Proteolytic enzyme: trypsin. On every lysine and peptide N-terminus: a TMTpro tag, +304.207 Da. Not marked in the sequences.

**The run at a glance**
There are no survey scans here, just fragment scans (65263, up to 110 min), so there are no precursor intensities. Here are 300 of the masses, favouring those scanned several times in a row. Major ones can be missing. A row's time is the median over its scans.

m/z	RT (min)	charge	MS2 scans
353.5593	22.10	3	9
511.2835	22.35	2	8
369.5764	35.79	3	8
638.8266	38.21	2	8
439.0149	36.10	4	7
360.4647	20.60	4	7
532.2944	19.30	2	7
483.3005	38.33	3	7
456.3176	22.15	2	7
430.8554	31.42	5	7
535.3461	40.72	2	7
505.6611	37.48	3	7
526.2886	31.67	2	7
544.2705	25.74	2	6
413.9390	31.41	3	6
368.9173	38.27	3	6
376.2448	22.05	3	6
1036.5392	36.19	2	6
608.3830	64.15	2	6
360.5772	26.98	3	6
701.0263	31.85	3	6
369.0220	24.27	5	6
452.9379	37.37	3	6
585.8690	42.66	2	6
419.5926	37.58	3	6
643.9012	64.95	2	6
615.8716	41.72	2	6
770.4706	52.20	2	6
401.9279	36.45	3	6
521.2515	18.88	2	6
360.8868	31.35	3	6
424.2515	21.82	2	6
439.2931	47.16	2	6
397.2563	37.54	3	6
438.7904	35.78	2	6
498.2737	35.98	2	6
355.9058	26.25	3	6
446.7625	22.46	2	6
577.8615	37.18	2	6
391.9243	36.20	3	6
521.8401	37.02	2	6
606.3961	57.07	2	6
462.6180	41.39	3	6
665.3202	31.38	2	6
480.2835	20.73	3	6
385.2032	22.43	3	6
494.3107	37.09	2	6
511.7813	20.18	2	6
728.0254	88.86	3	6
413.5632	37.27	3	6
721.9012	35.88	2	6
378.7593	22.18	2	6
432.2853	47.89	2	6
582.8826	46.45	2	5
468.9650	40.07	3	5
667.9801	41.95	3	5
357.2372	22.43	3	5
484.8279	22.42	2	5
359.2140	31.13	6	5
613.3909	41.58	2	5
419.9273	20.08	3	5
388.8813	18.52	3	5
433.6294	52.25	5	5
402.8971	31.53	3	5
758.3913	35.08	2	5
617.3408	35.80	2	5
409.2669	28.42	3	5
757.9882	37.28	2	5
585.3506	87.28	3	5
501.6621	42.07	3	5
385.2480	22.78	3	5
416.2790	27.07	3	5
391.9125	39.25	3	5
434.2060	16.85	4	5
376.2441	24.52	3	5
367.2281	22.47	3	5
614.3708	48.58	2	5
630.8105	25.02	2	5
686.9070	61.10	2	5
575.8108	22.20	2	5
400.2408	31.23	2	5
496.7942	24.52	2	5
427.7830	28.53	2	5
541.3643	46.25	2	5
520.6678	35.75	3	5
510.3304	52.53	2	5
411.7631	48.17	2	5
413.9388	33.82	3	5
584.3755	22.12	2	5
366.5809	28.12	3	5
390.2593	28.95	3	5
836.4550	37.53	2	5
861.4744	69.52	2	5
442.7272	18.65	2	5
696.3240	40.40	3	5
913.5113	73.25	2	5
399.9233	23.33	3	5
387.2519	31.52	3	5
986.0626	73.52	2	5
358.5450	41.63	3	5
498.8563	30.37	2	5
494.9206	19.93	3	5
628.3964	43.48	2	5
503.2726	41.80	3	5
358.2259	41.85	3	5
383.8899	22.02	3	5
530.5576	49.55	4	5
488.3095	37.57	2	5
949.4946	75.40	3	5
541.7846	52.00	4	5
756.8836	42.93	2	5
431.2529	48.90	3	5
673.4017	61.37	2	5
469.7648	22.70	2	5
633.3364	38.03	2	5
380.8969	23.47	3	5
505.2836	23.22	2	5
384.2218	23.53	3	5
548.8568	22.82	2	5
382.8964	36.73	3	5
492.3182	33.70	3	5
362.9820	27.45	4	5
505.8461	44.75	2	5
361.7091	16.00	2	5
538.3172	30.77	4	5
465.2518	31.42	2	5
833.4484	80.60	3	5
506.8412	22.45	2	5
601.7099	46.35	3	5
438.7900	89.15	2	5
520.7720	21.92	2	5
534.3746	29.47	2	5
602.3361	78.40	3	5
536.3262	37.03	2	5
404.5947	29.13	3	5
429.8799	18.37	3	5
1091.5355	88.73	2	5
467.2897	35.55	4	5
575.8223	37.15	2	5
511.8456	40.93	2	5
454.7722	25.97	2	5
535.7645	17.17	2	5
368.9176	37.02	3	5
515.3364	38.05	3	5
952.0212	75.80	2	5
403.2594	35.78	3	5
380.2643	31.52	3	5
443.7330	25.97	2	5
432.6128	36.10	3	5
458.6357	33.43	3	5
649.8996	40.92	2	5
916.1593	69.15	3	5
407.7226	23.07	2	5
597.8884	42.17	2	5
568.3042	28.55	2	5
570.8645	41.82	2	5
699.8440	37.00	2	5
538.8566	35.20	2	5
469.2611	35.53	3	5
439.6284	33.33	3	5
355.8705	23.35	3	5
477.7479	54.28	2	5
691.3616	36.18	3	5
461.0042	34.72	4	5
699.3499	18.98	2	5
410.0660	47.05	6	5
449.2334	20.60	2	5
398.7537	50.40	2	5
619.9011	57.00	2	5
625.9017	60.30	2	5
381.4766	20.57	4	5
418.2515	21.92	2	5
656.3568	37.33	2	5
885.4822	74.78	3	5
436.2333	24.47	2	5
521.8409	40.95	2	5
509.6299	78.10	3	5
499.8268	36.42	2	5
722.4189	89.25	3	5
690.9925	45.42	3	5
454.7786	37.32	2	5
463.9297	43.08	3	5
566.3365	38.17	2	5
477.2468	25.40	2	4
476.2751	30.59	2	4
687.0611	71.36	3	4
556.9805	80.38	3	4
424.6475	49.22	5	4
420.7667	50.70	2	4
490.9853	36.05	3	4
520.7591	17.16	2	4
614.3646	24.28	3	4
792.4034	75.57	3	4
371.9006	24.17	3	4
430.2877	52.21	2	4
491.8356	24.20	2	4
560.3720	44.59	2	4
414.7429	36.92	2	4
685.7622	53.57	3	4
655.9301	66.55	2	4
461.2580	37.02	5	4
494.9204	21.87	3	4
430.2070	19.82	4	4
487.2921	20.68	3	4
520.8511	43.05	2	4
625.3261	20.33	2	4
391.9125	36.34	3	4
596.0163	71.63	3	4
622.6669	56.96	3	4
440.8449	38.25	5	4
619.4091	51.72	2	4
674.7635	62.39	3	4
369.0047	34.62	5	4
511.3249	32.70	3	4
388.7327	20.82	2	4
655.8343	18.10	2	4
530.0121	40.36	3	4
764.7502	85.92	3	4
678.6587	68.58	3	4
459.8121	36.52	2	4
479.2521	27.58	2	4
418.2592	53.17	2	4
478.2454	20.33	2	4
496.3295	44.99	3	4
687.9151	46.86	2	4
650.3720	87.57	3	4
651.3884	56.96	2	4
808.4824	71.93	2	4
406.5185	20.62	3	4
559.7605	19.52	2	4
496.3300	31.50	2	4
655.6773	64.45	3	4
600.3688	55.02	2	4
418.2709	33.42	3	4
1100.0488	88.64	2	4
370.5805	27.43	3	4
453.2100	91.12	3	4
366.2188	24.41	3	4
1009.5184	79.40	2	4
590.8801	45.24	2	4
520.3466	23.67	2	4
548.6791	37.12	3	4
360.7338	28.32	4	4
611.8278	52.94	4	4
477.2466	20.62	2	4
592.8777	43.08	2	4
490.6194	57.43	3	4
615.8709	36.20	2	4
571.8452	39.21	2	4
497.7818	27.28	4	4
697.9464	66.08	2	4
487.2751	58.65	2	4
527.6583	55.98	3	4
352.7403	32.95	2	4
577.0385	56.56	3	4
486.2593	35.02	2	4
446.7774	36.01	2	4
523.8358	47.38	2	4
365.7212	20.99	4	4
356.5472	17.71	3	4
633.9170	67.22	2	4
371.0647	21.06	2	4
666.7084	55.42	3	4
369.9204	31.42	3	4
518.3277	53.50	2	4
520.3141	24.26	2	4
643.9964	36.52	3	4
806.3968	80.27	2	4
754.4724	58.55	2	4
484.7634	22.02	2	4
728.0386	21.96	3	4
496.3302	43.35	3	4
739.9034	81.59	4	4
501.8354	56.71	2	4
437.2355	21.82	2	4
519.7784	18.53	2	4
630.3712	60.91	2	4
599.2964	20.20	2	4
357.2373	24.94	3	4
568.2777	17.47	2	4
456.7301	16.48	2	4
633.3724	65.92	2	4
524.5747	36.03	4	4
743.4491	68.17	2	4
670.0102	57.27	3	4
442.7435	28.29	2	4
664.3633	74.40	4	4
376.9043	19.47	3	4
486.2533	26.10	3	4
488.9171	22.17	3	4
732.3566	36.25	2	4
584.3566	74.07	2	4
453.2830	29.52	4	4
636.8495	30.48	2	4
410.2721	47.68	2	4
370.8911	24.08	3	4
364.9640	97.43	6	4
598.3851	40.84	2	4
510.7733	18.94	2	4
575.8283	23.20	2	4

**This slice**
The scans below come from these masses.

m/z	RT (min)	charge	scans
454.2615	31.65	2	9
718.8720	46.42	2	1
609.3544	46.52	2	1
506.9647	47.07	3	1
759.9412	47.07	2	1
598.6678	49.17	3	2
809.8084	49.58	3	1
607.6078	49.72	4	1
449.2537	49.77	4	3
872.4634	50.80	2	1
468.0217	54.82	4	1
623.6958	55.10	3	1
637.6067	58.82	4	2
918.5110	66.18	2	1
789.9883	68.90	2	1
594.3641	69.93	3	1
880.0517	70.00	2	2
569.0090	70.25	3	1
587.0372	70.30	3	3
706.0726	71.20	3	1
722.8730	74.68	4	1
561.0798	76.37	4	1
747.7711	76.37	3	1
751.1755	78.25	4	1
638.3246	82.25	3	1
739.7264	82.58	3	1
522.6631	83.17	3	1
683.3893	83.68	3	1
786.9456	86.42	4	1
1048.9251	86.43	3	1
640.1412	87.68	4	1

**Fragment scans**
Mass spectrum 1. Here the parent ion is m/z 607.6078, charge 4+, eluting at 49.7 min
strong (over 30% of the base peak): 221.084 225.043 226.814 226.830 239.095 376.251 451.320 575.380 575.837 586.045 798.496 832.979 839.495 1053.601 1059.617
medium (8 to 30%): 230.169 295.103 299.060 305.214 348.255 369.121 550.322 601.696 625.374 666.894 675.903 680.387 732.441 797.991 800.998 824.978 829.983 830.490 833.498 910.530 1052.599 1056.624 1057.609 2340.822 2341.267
Call: KQGNNVTLQGVNDK (very high, 99%)
Annotation: 305.214 (whole tag), 451.320 (y1+), 575.837 (b5++), 625.374 (b6++), 666.894 (b7-H2O++), 675.903 (b7++), 680.387 (y3+), 732.441 (b8++), 824.978 (b10++), 1059.617 (y7-H2O+)

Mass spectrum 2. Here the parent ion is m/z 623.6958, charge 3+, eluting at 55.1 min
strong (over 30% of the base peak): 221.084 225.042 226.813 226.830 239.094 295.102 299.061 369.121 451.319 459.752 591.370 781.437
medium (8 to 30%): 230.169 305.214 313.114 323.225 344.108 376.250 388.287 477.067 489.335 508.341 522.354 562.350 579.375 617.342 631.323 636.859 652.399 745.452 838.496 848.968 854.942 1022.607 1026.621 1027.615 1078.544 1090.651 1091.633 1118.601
Call: ALYEHLGTTQK (very high, 99%)
Annotation: 305.214 (whole tag), 376.250 (b1+), 451.319 (y1+), 459.752 (b5++), 489.335 (b2+), 562.350 (y2-NH3+), 579.375 (y2+), 652.399 (b3+), 781.437 (b4+), 838.496 (y5+)

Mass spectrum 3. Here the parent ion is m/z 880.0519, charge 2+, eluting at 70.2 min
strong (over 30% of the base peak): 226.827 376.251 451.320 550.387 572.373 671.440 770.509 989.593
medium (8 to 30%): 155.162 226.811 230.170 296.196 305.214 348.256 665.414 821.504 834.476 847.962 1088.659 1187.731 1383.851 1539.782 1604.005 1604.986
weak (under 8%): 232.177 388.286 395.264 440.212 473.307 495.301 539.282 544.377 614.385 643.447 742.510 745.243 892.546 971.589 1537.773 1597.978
Call: APVVVPAGVDVK (very high, 99%)
Annotation: 296.196 (int PVV), 305.214 (whole tag), 348.256 (a1+), 376.251 (b1+), 395.264 (int PVVV), 440.212 (int PAGVD), 451.320 (y1+), 473.307 (b2+), 495.301 (y7++), 539.282 (int PAGVDV), 544.377 (a3+), 550.387 (y2+), 572.373 (b3+), 643.447 (a4+), 665.414 (y3+), 671.440 (b4+), 742.510 (a5+), 770.509 (b5+), 821.504 (y5+), 892.546 (y6+), 971.589 (y7-H2O+), 989.593 (y7+), 1088.659 (y8+), 1187.731 (y9+), 1383.851 (y11+)

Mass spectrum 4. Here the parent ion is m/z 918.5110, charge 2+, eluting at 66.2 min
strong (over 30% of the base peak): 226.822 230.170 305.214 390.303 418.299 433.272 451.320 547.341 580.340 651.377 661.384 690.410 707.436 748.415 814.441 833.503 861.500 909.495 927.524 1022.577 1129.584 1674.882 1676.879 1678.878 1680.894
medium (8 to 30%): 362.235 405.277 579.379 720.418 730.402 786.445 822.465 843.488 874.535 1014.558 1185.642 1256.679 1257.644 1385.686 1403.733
Call: GAFAYISDQQK (very high, 99%)
Annotation: 305.214 (whole tag), 362.235 (b1+), 405.277 (a2+), 433.272 (b2+), 451.320 (y1+), 579.379 (y2+), 580.340 (b3+), 651.377 (b4+), 690.410 (y3-NH3+), 707.436 (y3+), 786.445 (a5+), 814.441 (b5+), 822.465 (y4+), 909.495 (y5+), 927.524 (b6+), 1014.558 (b7+), 1022.577 (y6+), 1129.584 (b8+), 1185.642 (y7+), 1256.679 (y8+), 1257.644 (b9+)

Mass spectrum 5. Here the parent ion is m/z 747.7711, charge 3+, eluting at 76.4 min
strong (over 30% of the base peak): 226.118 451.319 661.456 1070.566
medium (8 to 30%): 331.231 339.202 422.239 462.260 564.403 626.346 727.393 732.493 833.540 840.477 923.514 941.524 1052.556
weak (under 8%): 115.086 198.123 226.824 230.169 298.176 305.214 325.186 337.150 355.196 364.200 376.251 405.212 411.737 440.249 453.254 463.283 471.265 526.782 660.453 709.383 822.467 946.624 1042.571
Call: ASYTLTEPQLTAPLK (very high, 99%)
Annotation: 198.123 (int PQ-CO), 226.118 (int PQ), 305.214 (whole tag), 331.231 (y3++), 339.202 (int PQL), 376.251 (b1+), 440.249 (int PQLT), 451.319 (y1+), 463.283 (b2+), 564.403 (y2+), 626.346 (b3+), 661.456 (y3+), 709.383 (b4-H2O+), 727.393 (b4+), 732.493 (y4+), 822.467 (b5-H2O+), 833.540 (y5+), 840.477 (b5+), 923.514 (b6-H2O+), 941.524 (b6+), 946.624 (y6+), 1042.571 (a7+), 1052.556 (b7-H2O+), 1070.566 (b7+)

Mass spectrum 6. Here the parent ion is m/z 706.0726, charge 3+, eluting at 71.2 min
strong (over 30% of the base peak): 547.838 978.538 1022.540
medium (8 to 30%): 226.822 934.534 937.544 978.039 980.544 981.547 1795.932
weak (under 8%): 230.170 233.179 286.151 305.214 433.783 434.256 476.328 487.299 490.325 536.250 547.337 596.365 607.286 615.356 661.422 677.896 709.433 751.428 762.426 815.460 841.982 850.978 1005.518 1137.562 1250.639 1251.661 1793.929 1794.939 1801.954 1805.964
Call: EKLDPYFQALQR (very high, 99%)
Annotation: 286.151 (y2-NH3+), 305.214 (whole tag), 433.783 (b2++), 434.256 (b1+), 487.299 (y4+), 490.325 (b3++), 536.250 (int PYFQ), 547.838 (b4++), 596.365 (b5++), 607.286 (int PYFQA), 615.356 (y5+), 661.422 (int KLD), 677.896 (b6++), 751.428 (b7++), 762.426 (y6+), 815.460 (b8++), 841.982 (y11++), 850.978 (b9++), 1005.518 (y8-NH3+), 1022.540 (y8+), 1137.562 (y9+)

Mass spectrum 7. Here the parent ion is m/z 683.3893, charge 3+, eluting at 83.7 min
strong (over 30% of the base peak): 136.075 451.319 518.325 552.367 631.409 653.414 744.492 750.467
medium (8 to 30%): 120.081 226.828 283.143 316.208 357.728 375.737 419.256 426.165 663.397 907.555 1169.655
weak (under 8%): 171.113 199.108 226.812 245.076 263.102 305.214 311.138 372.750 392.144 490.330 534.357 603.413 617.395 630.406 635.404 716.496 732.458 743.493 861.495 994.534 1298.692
Call: NVLIYFDEPTTK (very high, 99%)
Annotation: 120.081 (imm(F)), 136.075 (imm(Y)), 171.113 (int PT-CO), 199.108 (int PT), 245.076 (int DE), 263.102 (int FD), 283.143 (int YF-CO), 305.214 (whole tag), 311.138 (int YF), 375.737 (y4++), 392.144 (int FDE), 419.256 (b1+), 426.165 (int YFD), 451.319 (y1+), 490.330 (a2+), 518.325 (b2+), 534.357 (y2-H2O+), 552.367 (y2+), 603.413 (a3+), 631.409 (b3+), 635.404 (y3-H2O+), 653.414 (y3+), 716.496 (a4+), 732.458 (y4-H2O+), 744.492 (b4+), 750.467 (y4+), 861.495 (y5-H2O+), 907.555 (b5+), 994.534 (y6+), 1169.655 (b7+), 1298.692 (b8+)

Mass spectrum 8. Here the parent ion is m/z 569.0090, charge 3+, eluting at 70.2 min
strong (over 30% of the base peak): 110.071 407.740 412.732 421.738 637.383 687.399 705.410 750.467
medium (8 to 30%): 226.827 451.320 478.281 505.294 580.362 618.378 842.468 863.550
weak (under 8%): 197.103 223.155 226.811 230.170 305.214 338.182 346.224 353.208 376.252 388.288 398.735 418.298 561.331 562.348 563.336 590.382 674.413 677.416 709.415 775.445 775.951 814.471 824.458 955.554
Call: AELSHLLGEK (very high, 99%)
Annotation: 110.071 (imm(H)), 305.214 (whole tag), 338.182 (int LSH), 376.252 (b1+), 412.732 (b5-H2O++), 421.738 (b5++), 451.320 (y1+), 478.281 (b6++), 505.294 (b2+), 562.348 (y2-H2O+), 563.336 (b8++), 580.362 (y2+), 590.382 (a3+), 618.378 (b3+), 637.383 (y3+), 677.416 (a4+), 687.399 (b4-H2O+), 705.410 (b4+), 750.467 (y4+), 814.471 (a5+), 824.458 (b5-H2O+), 842.468 (b5+), 863.550 (y5+), 955.554 (b6+)

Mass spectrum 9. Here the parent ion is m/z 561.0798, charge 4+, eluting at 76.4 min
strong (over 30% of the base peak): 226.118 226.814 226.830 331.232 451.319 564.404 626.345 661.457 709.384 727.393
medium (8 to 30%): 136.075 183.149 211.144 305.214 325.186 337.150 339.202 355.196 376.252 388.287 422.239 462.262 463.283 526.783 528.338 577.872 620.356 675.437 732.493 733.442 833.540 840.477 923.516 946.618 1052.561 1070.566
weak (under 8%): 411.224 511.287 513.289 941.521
Same neutral mass as scan 5, in a different charge state and at about the same time. The peaks in common include that scan's b7+, y1+, y2+, y3+, y3++, y4+, y5+ and y6+.
Call: ASYTLTEPQLTAPLK (very high, 99%)
Annotation: 136.075 (imm(Y)), 183.149 (int PL-CO), 211.144 (int PL), 226.118 (int PQ), 305.214 (whole tag), 331.232 (y3++), 339.202 (int PQL), 376.252 (b1+), 451.319 (y1+), 463.283 (b2+), 511.287 (int PQLTA), 564.404 (y2+), 626.345 (b3+), 661.457 (y3+), 709.384 (b4-H2O+), 727.393 (b4+), 732.493 (y4+), 833.540 (y5+), 840.477 (b5+), 923.516 (b6-H2O+), 941.521 (b6+), 946.618 (y6+), 1052.561 (b7-H2O+), 1070.566 (b7+)

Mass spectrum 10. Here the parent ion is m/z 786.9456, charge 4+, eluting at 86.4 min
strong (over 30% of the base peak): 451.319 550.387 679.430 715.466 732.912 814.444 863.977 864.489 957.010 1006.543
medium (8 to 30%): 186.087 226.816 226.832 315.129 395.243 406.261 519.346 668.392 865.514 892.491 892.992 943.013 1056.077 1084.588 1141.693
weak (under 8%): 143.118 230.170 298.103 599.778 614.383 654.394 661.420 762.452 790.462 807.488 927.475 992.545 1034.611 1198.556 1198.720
Call: TIPVPMVVGHEYVGEVVGIGQEVK (very high, 99%)
Annotation: 186.087 (int GQ), 315.129 (int GQE), 395.243 (y4-H2O++), 406.261 (b1+), 451.319 (y1+), 519.346 (b2+), 550.387 (y2+), 661.420 (y3-H2O+), 668.392 (b10++), 679.430 (y3+), 715.466 (b4+), 732.912 (b11++), 790.462 (y4-NH3+), 807.488 (y4+), 814.444 (b12++), 863.977 (b13++), 892.491 (b14++), 892.992 (b14++ 13C), 957.010 (b15++), 1006.543 (b16++), 1034.611 (y7+), 1056.077 (b17++), 1084.588 (b18++), 1141.693 (b8+), 1198.720 (b9+)

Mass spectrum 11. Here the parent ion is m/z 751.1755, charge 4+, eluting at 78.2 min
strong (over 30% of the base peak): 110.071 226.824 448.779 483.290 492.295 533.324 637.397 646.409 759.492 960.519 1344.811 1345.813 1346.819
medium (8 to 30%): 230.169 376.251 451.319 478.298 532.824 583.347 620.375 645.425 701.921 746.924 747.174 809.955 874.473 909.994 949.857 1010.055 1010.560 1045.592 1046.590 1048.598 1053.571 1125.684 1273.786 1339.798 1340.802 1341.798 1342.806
Call: LDLLHSVTAESEEPLSAGQIKR (very high, 99%)
Annotation: 110.071 (imm(H)), 448.779 (b5++), 483.290 (b6-H2O++), 492.295 (b6++), 532.824 (b7-H2O++), 533.324 (b2+), 583.347 (b8-H2O++), 637.397 (y9++), 646.409 (b3+), 701.921 (y10++), 746.924 (precursor-NH3++++), 747.174 (precursor-NH3++++ 13C), 759.492 (b4+), 809.955 (y12++), 874.473 (y13++), 909.994 (y14++), 960.519 (y15++), 1010.055 (y16++), 1010.560 (y16++ 13C), 1053.571 (y17++), 1273.786 (y9+)

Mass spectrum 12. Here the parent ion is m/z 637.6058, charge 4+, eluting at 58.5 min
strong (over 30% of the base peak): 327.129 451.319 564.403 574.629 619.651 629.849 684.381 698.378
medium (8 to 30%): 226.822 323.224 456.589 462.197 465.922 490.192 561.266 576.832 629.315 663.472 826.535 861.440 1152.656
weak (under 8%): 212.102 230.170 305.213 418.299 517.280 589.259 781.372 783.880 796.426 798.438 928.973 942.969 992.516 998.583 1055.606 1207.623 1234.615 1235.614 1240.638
Call: DLGNTLVIVEHDHDVIK and a sodium ion in place of a proton (+21.982 Da), position not fixed by the fragments (low, 40%)
Annotation: 305.213 (whole tag), 451.319 (y1+), 465.922 (y9+++), 564.403 (y2+), 663.472 (y3+), 698.378 (y9++), 942.969 (b14++), 992.516 (b15++), 1152.656 (b8+)

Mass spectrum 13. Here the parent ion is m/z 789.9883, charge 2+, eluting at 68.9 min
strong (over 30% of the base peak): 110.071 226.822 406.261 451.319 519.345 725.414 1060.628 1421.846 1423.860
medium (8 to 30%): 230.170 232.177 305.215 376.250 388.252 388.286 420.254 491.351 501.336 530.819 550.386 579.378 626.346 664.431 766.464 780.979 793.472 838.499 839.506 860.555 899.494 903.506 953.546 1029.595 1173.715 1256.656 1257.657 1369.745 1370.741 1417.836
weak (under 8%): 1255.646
Call: TIPGLENVK (very high, 99%)
Annotation: 305.215 (whole tag), 406.261 (b1+), 451.319 (y1+), 491.351 (a2+), 501.336 (b2-H2O+), 519.345 (b2+), 530.819 (y7++), 550.386 (y2+), 664.431 (y3+), 780.979 (precursor-H2O++), 793.472 (y4+), 1029.595 (b7+), 1060.628 (y7+), 1173.715 (y8+)

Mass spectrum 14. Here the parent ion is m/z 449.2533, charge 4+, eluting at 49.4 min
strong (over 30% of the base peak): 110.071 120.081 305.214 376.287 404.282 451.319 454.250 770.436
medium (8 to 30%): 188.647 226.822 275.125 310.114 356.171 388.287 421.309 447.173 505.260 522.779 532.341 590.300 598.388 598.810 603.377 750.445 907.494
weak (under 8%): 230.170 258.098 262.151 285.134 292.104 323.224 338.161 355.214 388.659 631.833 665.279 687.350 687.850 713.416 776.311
Call: VQAFHHGDFK (very high, 99%)
Annotation: 110.071 (imm(H)), 120.081 (imm(F)), 275.125 (int HH), 285.134 (int FH), 305.214 (whole tag), 310.114 (int HGD), 356.171 (int AFH), 376.287 (a1+), 404.282 (b1+), 447.173 (int HHGD), 451.319 (y1+), 454.250 (y5++), 522.779 (y6++), 532.341 (b2+), 590.300 (b8-NH3++), 598.388 (y2+), 598.810 (b8++), 603.377 (b3+), 631.833 (y8++), 687.350 (y9-NH3++), 687.850 (y9-NH3++ 13C), 713.416 (y3+), 750.445 (b4+), 770.436 (y4+), 907.494 (y5+)

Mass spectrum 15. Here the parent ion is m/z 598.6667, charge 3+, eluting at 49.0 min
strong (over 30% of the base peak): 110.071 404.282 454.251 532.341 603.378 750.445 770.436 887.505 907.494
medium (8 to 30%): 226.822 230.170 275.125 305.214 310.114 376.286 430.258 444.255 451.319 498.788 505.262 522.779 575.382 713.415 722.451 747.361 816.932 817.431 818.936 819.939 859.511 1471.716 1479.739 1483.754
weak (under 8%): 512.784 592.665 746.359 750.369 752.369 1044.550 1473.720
Same neutral mass as scan 14, in a different charge state and at about the same time. Shared peaks include scan 14's b3+, b4+, y1+, y3+, y4+, y5+, y5++ and y6++.
Call: VQAFHHGDFK (very high, 99%)
Annotation: 110.071 (imm(H)), 275.125 (int HH), 305.214 (whole tag), 310.114 (int HGD), 376.286 (a1+), 404.282 (b1+), 444.255 (b5++), 451.319 (y1+), 454.251 (y5++), 512.784 (b6++), 522.779 (y6++), 532.341 (b2+), 575.382 (a3+), 592.665 (precursor-H2O+++), 603.378 (b3+), 713.415 (y3+), 722.451 (a4+), 750.445 (b4+), 770.436 (y4+), 859.511 (a5+), 887.505 (b5+), 907.494 (y5+), 1044.550 (y6+)

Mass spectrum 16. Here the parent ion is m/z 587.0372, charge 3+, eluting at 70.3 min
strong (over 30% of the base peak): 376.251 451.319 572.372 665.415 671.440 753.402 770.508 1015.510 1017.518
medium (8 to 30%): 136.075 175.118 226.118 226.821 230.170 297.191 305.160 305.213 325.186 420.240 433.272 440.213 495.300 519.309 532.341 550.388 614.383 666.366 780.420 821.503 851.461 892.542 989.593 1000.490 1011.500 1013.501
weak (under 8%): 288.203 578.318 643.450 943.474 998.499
Same neutral mass as scan 3, at another charge and at about the same time. Recurring here: that scan's b5+, y1+, y2+, y3+, y5+, y6+, y7+ and y7++.
Call: APVVVPAGVDVK (very high, 99%)
Annotation: 226.118 (int PAG), 305.213 (whole tag), 325.186 (int VPAG), 376.251 (b1+), 440.213 (int PAGVD), 451.319 (y1+), 495.300 (y7++), 550.388 (y2+), 572.372 (b3+), 643.450 (a4+), 665.415 (y3+), 671.440 (b4+), 770.508 (b5+), 821.503 (y5+), 892.542 (y6+), 989.593 (y7+)

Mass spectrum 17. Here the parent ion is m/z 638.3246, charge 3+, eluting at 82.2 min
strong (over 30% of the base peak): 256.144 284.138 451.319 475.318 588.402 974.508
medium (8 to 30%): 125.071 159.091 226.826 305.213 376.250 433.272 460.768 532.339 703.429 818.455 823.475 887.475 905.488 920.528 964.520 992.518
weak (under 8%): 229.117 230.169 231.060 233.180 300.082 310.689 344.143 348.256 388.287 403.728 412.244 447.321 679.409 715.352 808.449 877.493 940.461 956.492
Call: QVFETPQYFFM(+15.99)R (high, 90%)
Annotation: 305.213 (whole tag), 433.272 (b1+), 532.339 (b2+), 679.409 (b3+), 715.352 (y5-CH4SO+), 808.449 (b4+), 940.461 (y7-CH4SO+)
Looks chimeric with: AVLDDSSPWWK, charge 3, m/z 638.02; its peaks: 451.319 (y1+), 475.318 (b2+), 588.402 (b3+), 703.429 (b4+), 818.455 (b5+), 823.475 (y3+), 905.488 (b6+), 920.528 (y4+), 992.518 (b7+)

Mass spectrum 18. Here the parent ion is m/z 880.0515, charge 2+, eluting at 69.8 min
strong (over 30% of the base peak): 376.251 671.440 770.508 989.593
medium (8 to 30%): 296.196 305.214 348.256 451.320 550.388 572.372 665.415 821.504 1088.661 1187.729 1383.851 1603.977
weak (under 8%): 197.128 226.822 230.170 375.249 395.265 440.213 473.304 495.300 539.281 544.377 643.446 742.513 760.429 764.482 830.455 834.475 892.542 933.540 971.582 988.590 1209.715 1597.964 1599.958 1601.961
The same precursor as scan 3 and at about the same time. Recurring here: scan 3's y3+, y5+, y6+, y7+, y7++, y8+, y9+ and y11+.
Call: APVVVPAGVDVK (very high, 99%)
Annotation: 197.128 (int PV), 296.196 (int PVV), 305.214 (whole tag), 348.256 (a1+), 376.251 (b1+), 395.265 (int PVVV), 440.213 (int PAGVD), 451.320 (y1+), 473.304 (b2+), 495.300 (y7++), 539.281 (int PAGVDV), 544.377 (a3+), 550.388 (y2+), 572.372 (b3+), 643.446 (a4+), 665.415 (y3+), 671.440 (b4+), 742.513 (a5+), 764.482 (y4+), 770.508 (b5+), 821.504 (y5+), 892.542 (y6+), 971.582 (y7-H2O+), 989.593 (y7+), 1088.661 (y8+), 1187.729 (y9+), 1209.715 (b10+), 1383.851 (y11+)

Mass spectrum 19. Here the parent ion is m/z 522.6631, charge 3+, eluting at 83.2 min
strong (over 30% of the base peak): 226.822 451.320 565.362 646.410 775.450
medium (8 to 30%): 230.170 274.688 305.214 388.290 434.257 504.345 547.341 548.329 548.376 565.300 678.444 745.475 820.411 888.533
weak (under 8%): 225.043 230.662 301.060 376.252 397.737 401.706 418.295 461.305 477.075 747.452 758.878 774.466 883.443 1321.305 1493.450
Call: ELVELLNK (moderate, 70%) / ELVEILNK (very low, 30%)
Annotation (top candidate): 305.214 (whole tag), 434.257 (b1+), 451.320 (y1+), 547.341 (b2+), 548.329 (y2-NH3+), 565.362 (y2+), 646.410 (b3+), 678.444 (y3+), 747.452 (a4+), 775.450 (b4+), 888.533 (b5+)

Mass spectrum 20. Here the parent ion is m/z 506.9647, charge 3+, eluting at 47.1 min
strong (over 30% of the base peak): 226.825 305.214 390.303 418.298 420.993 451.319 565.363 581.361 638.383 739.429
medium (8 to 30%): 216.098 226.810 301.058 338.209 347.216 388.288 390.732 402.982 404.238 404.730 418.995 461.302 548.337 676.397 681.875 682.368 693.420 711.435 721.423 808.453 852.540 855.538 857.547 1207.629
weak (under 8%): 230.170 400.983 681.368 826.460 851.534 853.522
Call: IYGTSQNK (very high, 99%)
Annotation: 216.098 (int SQ), 305.214 (whole tag), 347.216 (y3++), 390.303 (a1+), 390.732 (y4++), 418.298 (b1+), 451.319 (y1+), 548.337 (y2-NH3+), 565.363 (y2+), 581.361 (b2+), 638.383 (b3+), 676.397 (y3-NH3+), 693.420 (y3+), 711.435 (a4+), 721.423 (b4-H2O+), 739.429 (b4+), 808.453 (b5-H2O+), 826.460 (b5+)

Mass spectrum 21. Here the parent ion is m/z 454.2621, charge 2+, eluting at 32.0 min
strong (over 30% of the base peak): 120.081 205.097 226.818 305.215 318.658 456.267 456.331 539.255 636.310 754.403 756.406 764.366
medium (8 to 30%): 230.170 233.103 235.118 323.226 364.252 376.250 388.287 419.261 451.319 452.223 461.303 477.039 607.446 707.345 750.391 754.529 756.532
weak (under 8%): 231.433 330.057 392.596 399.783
Call: no peptide assigned

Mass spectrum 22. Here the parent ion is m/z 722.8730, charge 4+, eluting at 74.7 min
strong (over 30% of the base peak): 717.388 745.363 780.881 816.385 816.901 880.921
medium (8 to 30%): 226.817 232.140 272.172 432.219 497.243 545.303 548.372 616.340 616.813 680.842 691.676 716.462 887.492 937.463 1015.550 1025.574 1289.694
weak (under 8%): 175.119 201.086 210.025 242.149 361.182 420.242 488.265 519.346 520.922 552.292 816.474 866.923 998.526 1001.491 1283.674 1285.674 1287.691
Call: ERQEQQEQEAAELQAVTAIAEGR (very high, 99%)
Annotation: 175.119 (y1+), 201.086 (int EA), 232.140 (y2+), 242.149 (int LQ), 361.182 (y3+), 432.219 (y4+), 488.265 (b5++), 545.303 (y5+), 552.292 (b6++), 616.340 (y6+), 616.813 (b7++), 680.842 (b8++), 717.388 (y7+), 745.363 (b9++), 780.881 (b10++), 880.921 (b12++), 887.492 (y9+), 937.463 (b13++), 998.526 (y10-NH3+), 1001.491 (b14++), 1015.550 (y10+)

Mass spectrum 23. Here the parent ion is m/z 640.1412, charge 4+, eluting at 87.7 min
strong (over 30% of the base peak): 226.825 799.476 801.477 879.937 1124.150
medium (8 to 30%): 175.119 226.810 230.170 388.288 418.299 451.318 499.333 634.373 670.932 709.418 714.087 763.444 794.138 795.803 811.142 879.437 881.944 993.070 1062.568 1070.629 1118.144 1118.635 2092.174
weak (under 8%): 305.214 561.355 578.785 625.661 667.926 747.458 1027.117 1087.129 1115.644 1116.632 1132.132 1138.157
Call: ISEIEADLEKLTRK (very high, 99%)
Annotation: 305.214 (whole tag), 418.299 (b1+), 451.318 (y1+), 499.333 (y7+++), 561.355 (y9+++), 634.373 (b3+), 714.087 (y13+++), 747.458 (b4+), 1027.117 (y12++), 1062.568 (b7+), 1070.629 (y13++)

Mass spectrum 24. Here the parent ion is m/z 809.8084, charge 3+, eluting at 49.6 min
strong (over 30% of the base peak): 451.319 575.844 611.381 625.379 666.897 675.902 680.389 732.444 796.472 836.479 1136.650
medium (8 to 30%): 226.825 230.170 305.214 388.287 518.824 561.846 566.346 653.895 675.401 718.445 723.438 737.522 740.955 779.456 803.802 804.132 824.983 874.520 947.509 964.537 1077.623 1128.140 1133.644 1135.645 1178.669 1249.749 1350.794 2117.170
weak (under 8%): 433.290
The same neutral mass as scan 1, in a different charge state and at about the same time. Recurring here: scan 1's b5++, b6++, b7++, b8++, b10++, y1+ and y3+.
Call: KQGNNVTLQGVNDK (very high, 99%)
Annotation: 305.214 (whole tag), 433.290 (b2++), 451.319 (y1+), 518.824 (b4++), 566.346 (y2+), 575.844 (b5++), 625.379 (b6++), 666.897 (b7-H2O++), 675.902 (b7++), 680.389 (y3+), 723.438 (b8-H2O++), 732.444 (b8++), 737.522 (b1+), 779.456 (y4+), 796.472 (b9++), 803.802 (precursor-H2O+++), 804.132 (precursor-NH3+++), 824.983 (b10++), 836.479 (y5+), 874.520 (b11++), 947.509 (y6-NH3+), 964.537 (y6+), 1077.623 (y7+), 1178.669 (y8+), 1249.749 (b6+), 1350.794 (b7+)

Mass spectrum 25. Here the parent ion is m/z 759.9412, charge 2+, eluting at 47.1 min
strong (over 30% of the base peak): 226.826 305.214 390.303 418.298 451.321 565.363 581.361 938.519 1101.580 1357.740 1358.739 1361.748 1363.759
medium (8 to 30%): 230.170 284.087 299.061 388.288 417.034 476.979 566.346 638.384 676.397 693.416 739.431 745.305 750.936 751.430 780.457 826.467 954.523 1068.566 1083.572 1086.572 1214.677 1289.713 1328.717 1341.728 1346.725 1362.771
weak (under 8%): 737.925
The same neutral mass as scan 20, in a different charge state and at about the same time. The peaks in common include scan 20's b1+, b2+, b3+, b4+, b5+, y1+, y2+ and y3+.
Call: IYGTSQNK (very high, 99%)
Annotation: 305.214 (whole tag), 390.303 (a1+), 418.298 (b1+), 451.321 (y1+), 565.363 (y2+), 581.361 (b2+), 638.384 (b3+), 676.397 (y3-NH3+), 693.416 (y3+), 739.431 (b4+), 750.936 (precursor-H2O++), 751.430 (precursor-NH3++), 780.457 (y4+), 826.467 (b5+), 938.519 (y6+), 954.523 (b6+), 1068.566 (b7+), 1083.572 (y7-H2O+), 1101.580 (y7+)

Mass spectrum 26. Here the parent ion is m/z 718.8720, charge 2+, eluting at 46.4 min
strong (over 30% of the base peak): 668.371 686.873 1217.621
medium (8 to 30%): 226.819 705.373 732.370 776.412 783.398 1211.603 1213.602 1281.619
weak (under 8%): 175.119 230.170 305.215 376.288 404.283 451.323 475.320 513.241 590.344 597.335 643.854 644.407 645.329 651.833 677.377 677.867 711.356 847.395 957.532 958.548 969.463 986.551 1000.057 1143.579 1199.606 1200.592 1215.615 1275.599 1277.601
Call: VADDAPLM(+15.99)ER (very high, 99%)
Annotation: 175.119 (y1+), 305.215 (whole tag), 376.288 (a1+), 404.283 (b1+), 475.320 (b2+), 590.344 (b3+), 597.335 (y5-CH4SO+), 668.371 (y6-CH4SO+), 677.377 (a4+), 686.873 (precursor-CH4SO++), 705.373 (b4+), 732.370 (y6+), 776.412 (b5+), 783.398 (y7-CH4SO+), 847.395 (y7+), 958.548 (a7+), 969.463 (y9-CH4SO+), 986.551 (b7+)

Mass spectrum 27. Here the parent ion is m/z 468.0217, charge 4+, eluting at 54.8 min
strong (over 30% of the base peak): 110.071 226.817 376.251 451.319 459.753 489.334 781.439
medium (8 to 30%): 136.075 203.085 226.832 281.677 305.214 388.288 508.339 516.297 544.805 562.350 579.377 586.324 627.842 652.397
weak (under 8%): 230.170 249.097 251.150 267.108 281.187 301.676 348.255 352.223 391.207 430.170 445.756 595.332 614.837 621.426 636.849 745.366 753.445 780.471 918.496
Same neutral mass as scan 2, in a different charge state and at about the same time. Recurring here: scan 2's b1+, b2+, b3+, b4+, b5++, y1+ and y2+.
Call: ALYEHLGTTQK (very high, 99%)
Annotation: 110.071 (imm(H)), 136.075 (imm(Y)), 249.097 (int EH-H2O), 251.150 (int HL), 267.108 (int EH), 281.677 (y2-NH3++), 305.214 (whole tag), 348.255 (a1+), 376.251 (b1+), 430.170 (int YEH), 451.319 (y1+), 459.753 (b5++), 489.334 (b2+), 516.297 (b6++), 544.805 (b7++), 562.350 (y2-NH3+), 579.377 (y2+), 586.324 (b8-H2O++), 595.332 (b8++), 636.849 (b9-H2O++), 652.397 (b3+), 753.445 (a4+), 781.439 (b4+), 918.496 (b5+)

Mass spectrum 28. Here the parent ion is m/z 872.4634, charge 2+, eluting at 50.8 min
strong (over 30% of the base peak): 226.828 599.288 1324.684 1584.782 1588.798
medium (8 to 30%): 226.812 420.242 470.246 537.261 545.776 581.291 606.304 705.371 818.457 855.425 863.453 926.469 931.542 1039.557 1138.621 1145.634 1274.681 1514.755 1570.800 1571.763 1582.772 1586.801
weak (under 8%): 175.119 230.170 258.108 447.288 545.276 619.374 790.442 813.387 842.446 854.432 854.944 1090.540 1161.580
Call: DGEVIIVDEHTGR (very high, 99%)
Annotation: 175.119 (y1+), 420.242 (b1+), 470.246 (y4+), 599.288 (y5+), 606.304 (b3+), 705.371 (b4+), 813.387 (y7+), 818.457 (b5+), 863.453 (precursor-H2O++), 926.469 (y8+), 931.542 (b6+), 1039.557 (y9+), 1138.621 (y10+), 1145.634 (b8+), 1274.681 (b9+), 1324.684 (y12+)

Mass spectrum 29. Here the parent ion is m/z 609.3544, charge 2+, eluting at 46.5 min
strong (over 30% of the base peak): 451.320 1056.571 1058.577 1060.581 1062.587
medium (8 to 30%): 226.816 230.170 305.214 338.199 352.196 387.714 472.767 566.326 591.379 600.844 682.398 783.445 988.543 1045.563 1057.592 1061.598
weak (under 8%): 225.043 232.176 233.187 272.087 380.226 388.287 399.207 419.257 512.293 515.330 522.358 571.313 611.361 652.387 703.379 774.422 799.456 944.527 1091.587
Call: NFHAIGVR (high, 90%)
Annotation: 305.214 (whole tag), 387.714 (b4++), 419.257 (b1+), 472.767 (b6++), 515.330 (y5+), 566.326 (b2+), 600.844 (precursor-NH3++), 652.387 (y6+), 703.379 (b3+), 774.422 (b4+), 799.456 (y7+), 944.527 (b6+)

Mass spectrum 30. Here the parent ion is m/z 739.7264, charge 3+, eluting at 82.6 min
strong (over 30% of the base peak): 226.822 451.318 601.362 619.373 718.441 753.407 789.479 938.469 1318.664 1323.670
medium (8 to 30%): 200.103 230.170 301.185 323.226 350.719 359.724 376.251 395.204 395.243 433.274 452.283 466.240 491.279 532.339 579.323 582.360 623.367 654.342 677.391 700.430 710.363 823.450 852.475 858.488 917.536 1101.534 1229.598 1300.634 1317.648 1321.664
Call: AGVSVAQAQYDLMLAGYR (very high, 99%)
Annotation: 200.103 (int AQ), 376.251 (b1+), 395.204 (y3+), 433.274 (b2+), 466.240 (y4+), 532.339 (b3+), 579.323 (y5+), 601.362 (b4-H2O+), 619.373 (b4+), 700.430 (b5-H2O+), 710.363 (y6+), 718.441 (b5+), 789.479 (b6+), 823.450 (y7+), 917.536 (b7+), 938.469 (y8+), 1101.534 (y9+), 1229.598 (y10+), 1300.634 (y11+)

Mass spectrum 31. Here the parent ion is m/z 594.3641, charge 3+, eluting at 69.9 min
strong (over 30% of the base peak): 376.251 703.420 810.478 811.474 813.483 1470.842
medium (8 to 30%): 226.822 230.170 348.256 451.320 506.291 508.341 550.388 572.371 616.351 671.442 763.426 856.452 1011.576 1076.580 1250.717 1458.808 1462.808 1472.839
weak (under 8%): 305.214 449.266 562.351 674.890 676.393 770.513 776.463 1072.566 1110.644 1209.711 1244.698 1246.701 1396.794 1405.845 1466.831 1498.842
Against scan 16, this peptide measures about 21.98 Da heavier. Recurring here: scan 16's b1+, b3+, b4+, b5+, y1+ and y2+. Shifted by that mass, divided by the ion's charge: scan 16's y7+ to 1011.576, y7++ to 506.291.
Call: APVVVPAGVDVK plus a sodium ion in place of a proton (+21.982 Da), site not determined (high, 90%)
Annotation: 305.214 (whole tag), 348.256 (a1+), 376.251 (b1+), 451.320 (y1+), 506.291 (y7++), 550.388 (y2+), 572.371 (b3+), 671.442 (b4+), 703.420 (y11++), 770.513 (b5+), 1011.576 (y7+), 1110.644 (y8+), 1209.711 (y9+), 1405.845 (y11+)

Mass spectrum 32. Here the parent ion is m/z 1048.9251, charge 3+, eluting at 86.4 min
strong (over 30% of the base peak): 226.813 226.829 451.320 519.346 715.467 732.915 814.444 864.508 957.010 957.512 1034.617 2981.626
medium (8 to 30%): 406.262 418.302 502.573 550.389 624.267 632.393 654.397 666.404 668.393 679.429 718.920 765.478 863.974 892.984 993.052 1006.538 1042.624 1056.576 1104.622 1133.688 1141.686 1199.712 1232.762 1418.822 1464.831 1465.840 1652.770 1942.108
Same neutral mass as scan 10, in a different charge state and at about the same time. Recurring here: that scan's b12++, b13++, b15++, b16++, y1+, y2+, y3+ and y7+.
Call: TIPVPMVVGHEYVGEVVGIGQEVK (very high, 99%)
Annotation: 406.262 (b1+), 451.320 (y1+), 519.346 (b2+), 550.389 (y2+), 668.393 (b10++), 679.429 (y3+), 715.467 (b4+), 732.915 (b11++), 814.444 (b12++), 863.974 (b13++), 864.508 (y5+), 957.010 (b15++), 957.512 (b15++ 13C), 1006.538 (b16++), 1034.617 (y7+), 1042.624 (b7+), 1133.688 (y8+), 1141.686 (b8+), 1232.762 (y9+), 1418.822 (y11+), 1464.831 (b11+), 1465.840 (b11+ 13C)

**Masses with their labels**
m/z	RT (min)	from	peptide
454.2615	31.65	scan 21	unknown
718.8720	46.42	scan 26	VADDAPLM(+15.99)ER
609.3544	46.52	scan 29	NFHAIGVR
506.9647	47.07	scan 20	IYGTSQNK
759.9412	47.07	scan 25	IYGTSQNK
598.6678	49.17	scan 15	VQAFHHGDFK
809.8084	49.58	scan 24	KQGNNVTLQGVNDK
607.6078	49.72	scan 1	KQGNNVTLQGVNDK
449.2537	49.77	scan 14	VQAFHHGDFK
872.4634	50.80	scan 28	DGEVIIVDEHTGR
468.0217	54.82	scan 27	ALYEHLGTTQK
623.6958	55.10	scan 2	ALYEHLGTTQK
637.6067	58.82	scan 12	DLGNTLVIVEHDHDVIK with a sodium ion in place of a proton (+21.982 Da) (unlocalised) (only a guess)
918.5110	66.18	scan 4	GAFAYISDQQK
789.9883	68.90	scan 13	TIPGLENVK
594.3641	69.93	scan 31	APVVVPAGVDVK plus a sodium ion in place of a proton (+21.982 Da), site not determined
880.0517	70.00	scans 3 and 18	APVVVPAGVDVK
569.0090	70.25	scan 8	AELSHLLGEK
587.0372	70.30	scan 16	APVVVPAGVDVK
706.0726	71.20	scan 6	EKLDPYFQALQR
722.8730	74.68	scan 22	ERQEQQEQEAAELQAVTAIAEGR
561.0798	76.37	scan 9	ASYTLTEPQLTAPLK
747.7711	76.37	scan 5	ASYTLTEPQLTAPLK
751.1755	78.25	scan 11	LDLLHSVTAESEEPLSAGQIKR
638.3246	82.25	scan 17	QVFETPQYFFM(+15.99)R
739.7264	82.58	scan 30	AGVSVAQAQYDLMLAGYR
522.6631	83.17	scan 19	ELVELLNK (I or L uncertain)
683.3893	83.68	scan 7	NVLIYFDEPTTK
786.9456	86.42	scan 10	TIPVPMVVGHEYVGEVVGIGQEVK
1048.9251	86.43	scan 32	TIPVPMVVGHEYVGEVVGIGQEVK
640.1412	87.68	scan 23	ISEIEADLEKLTRK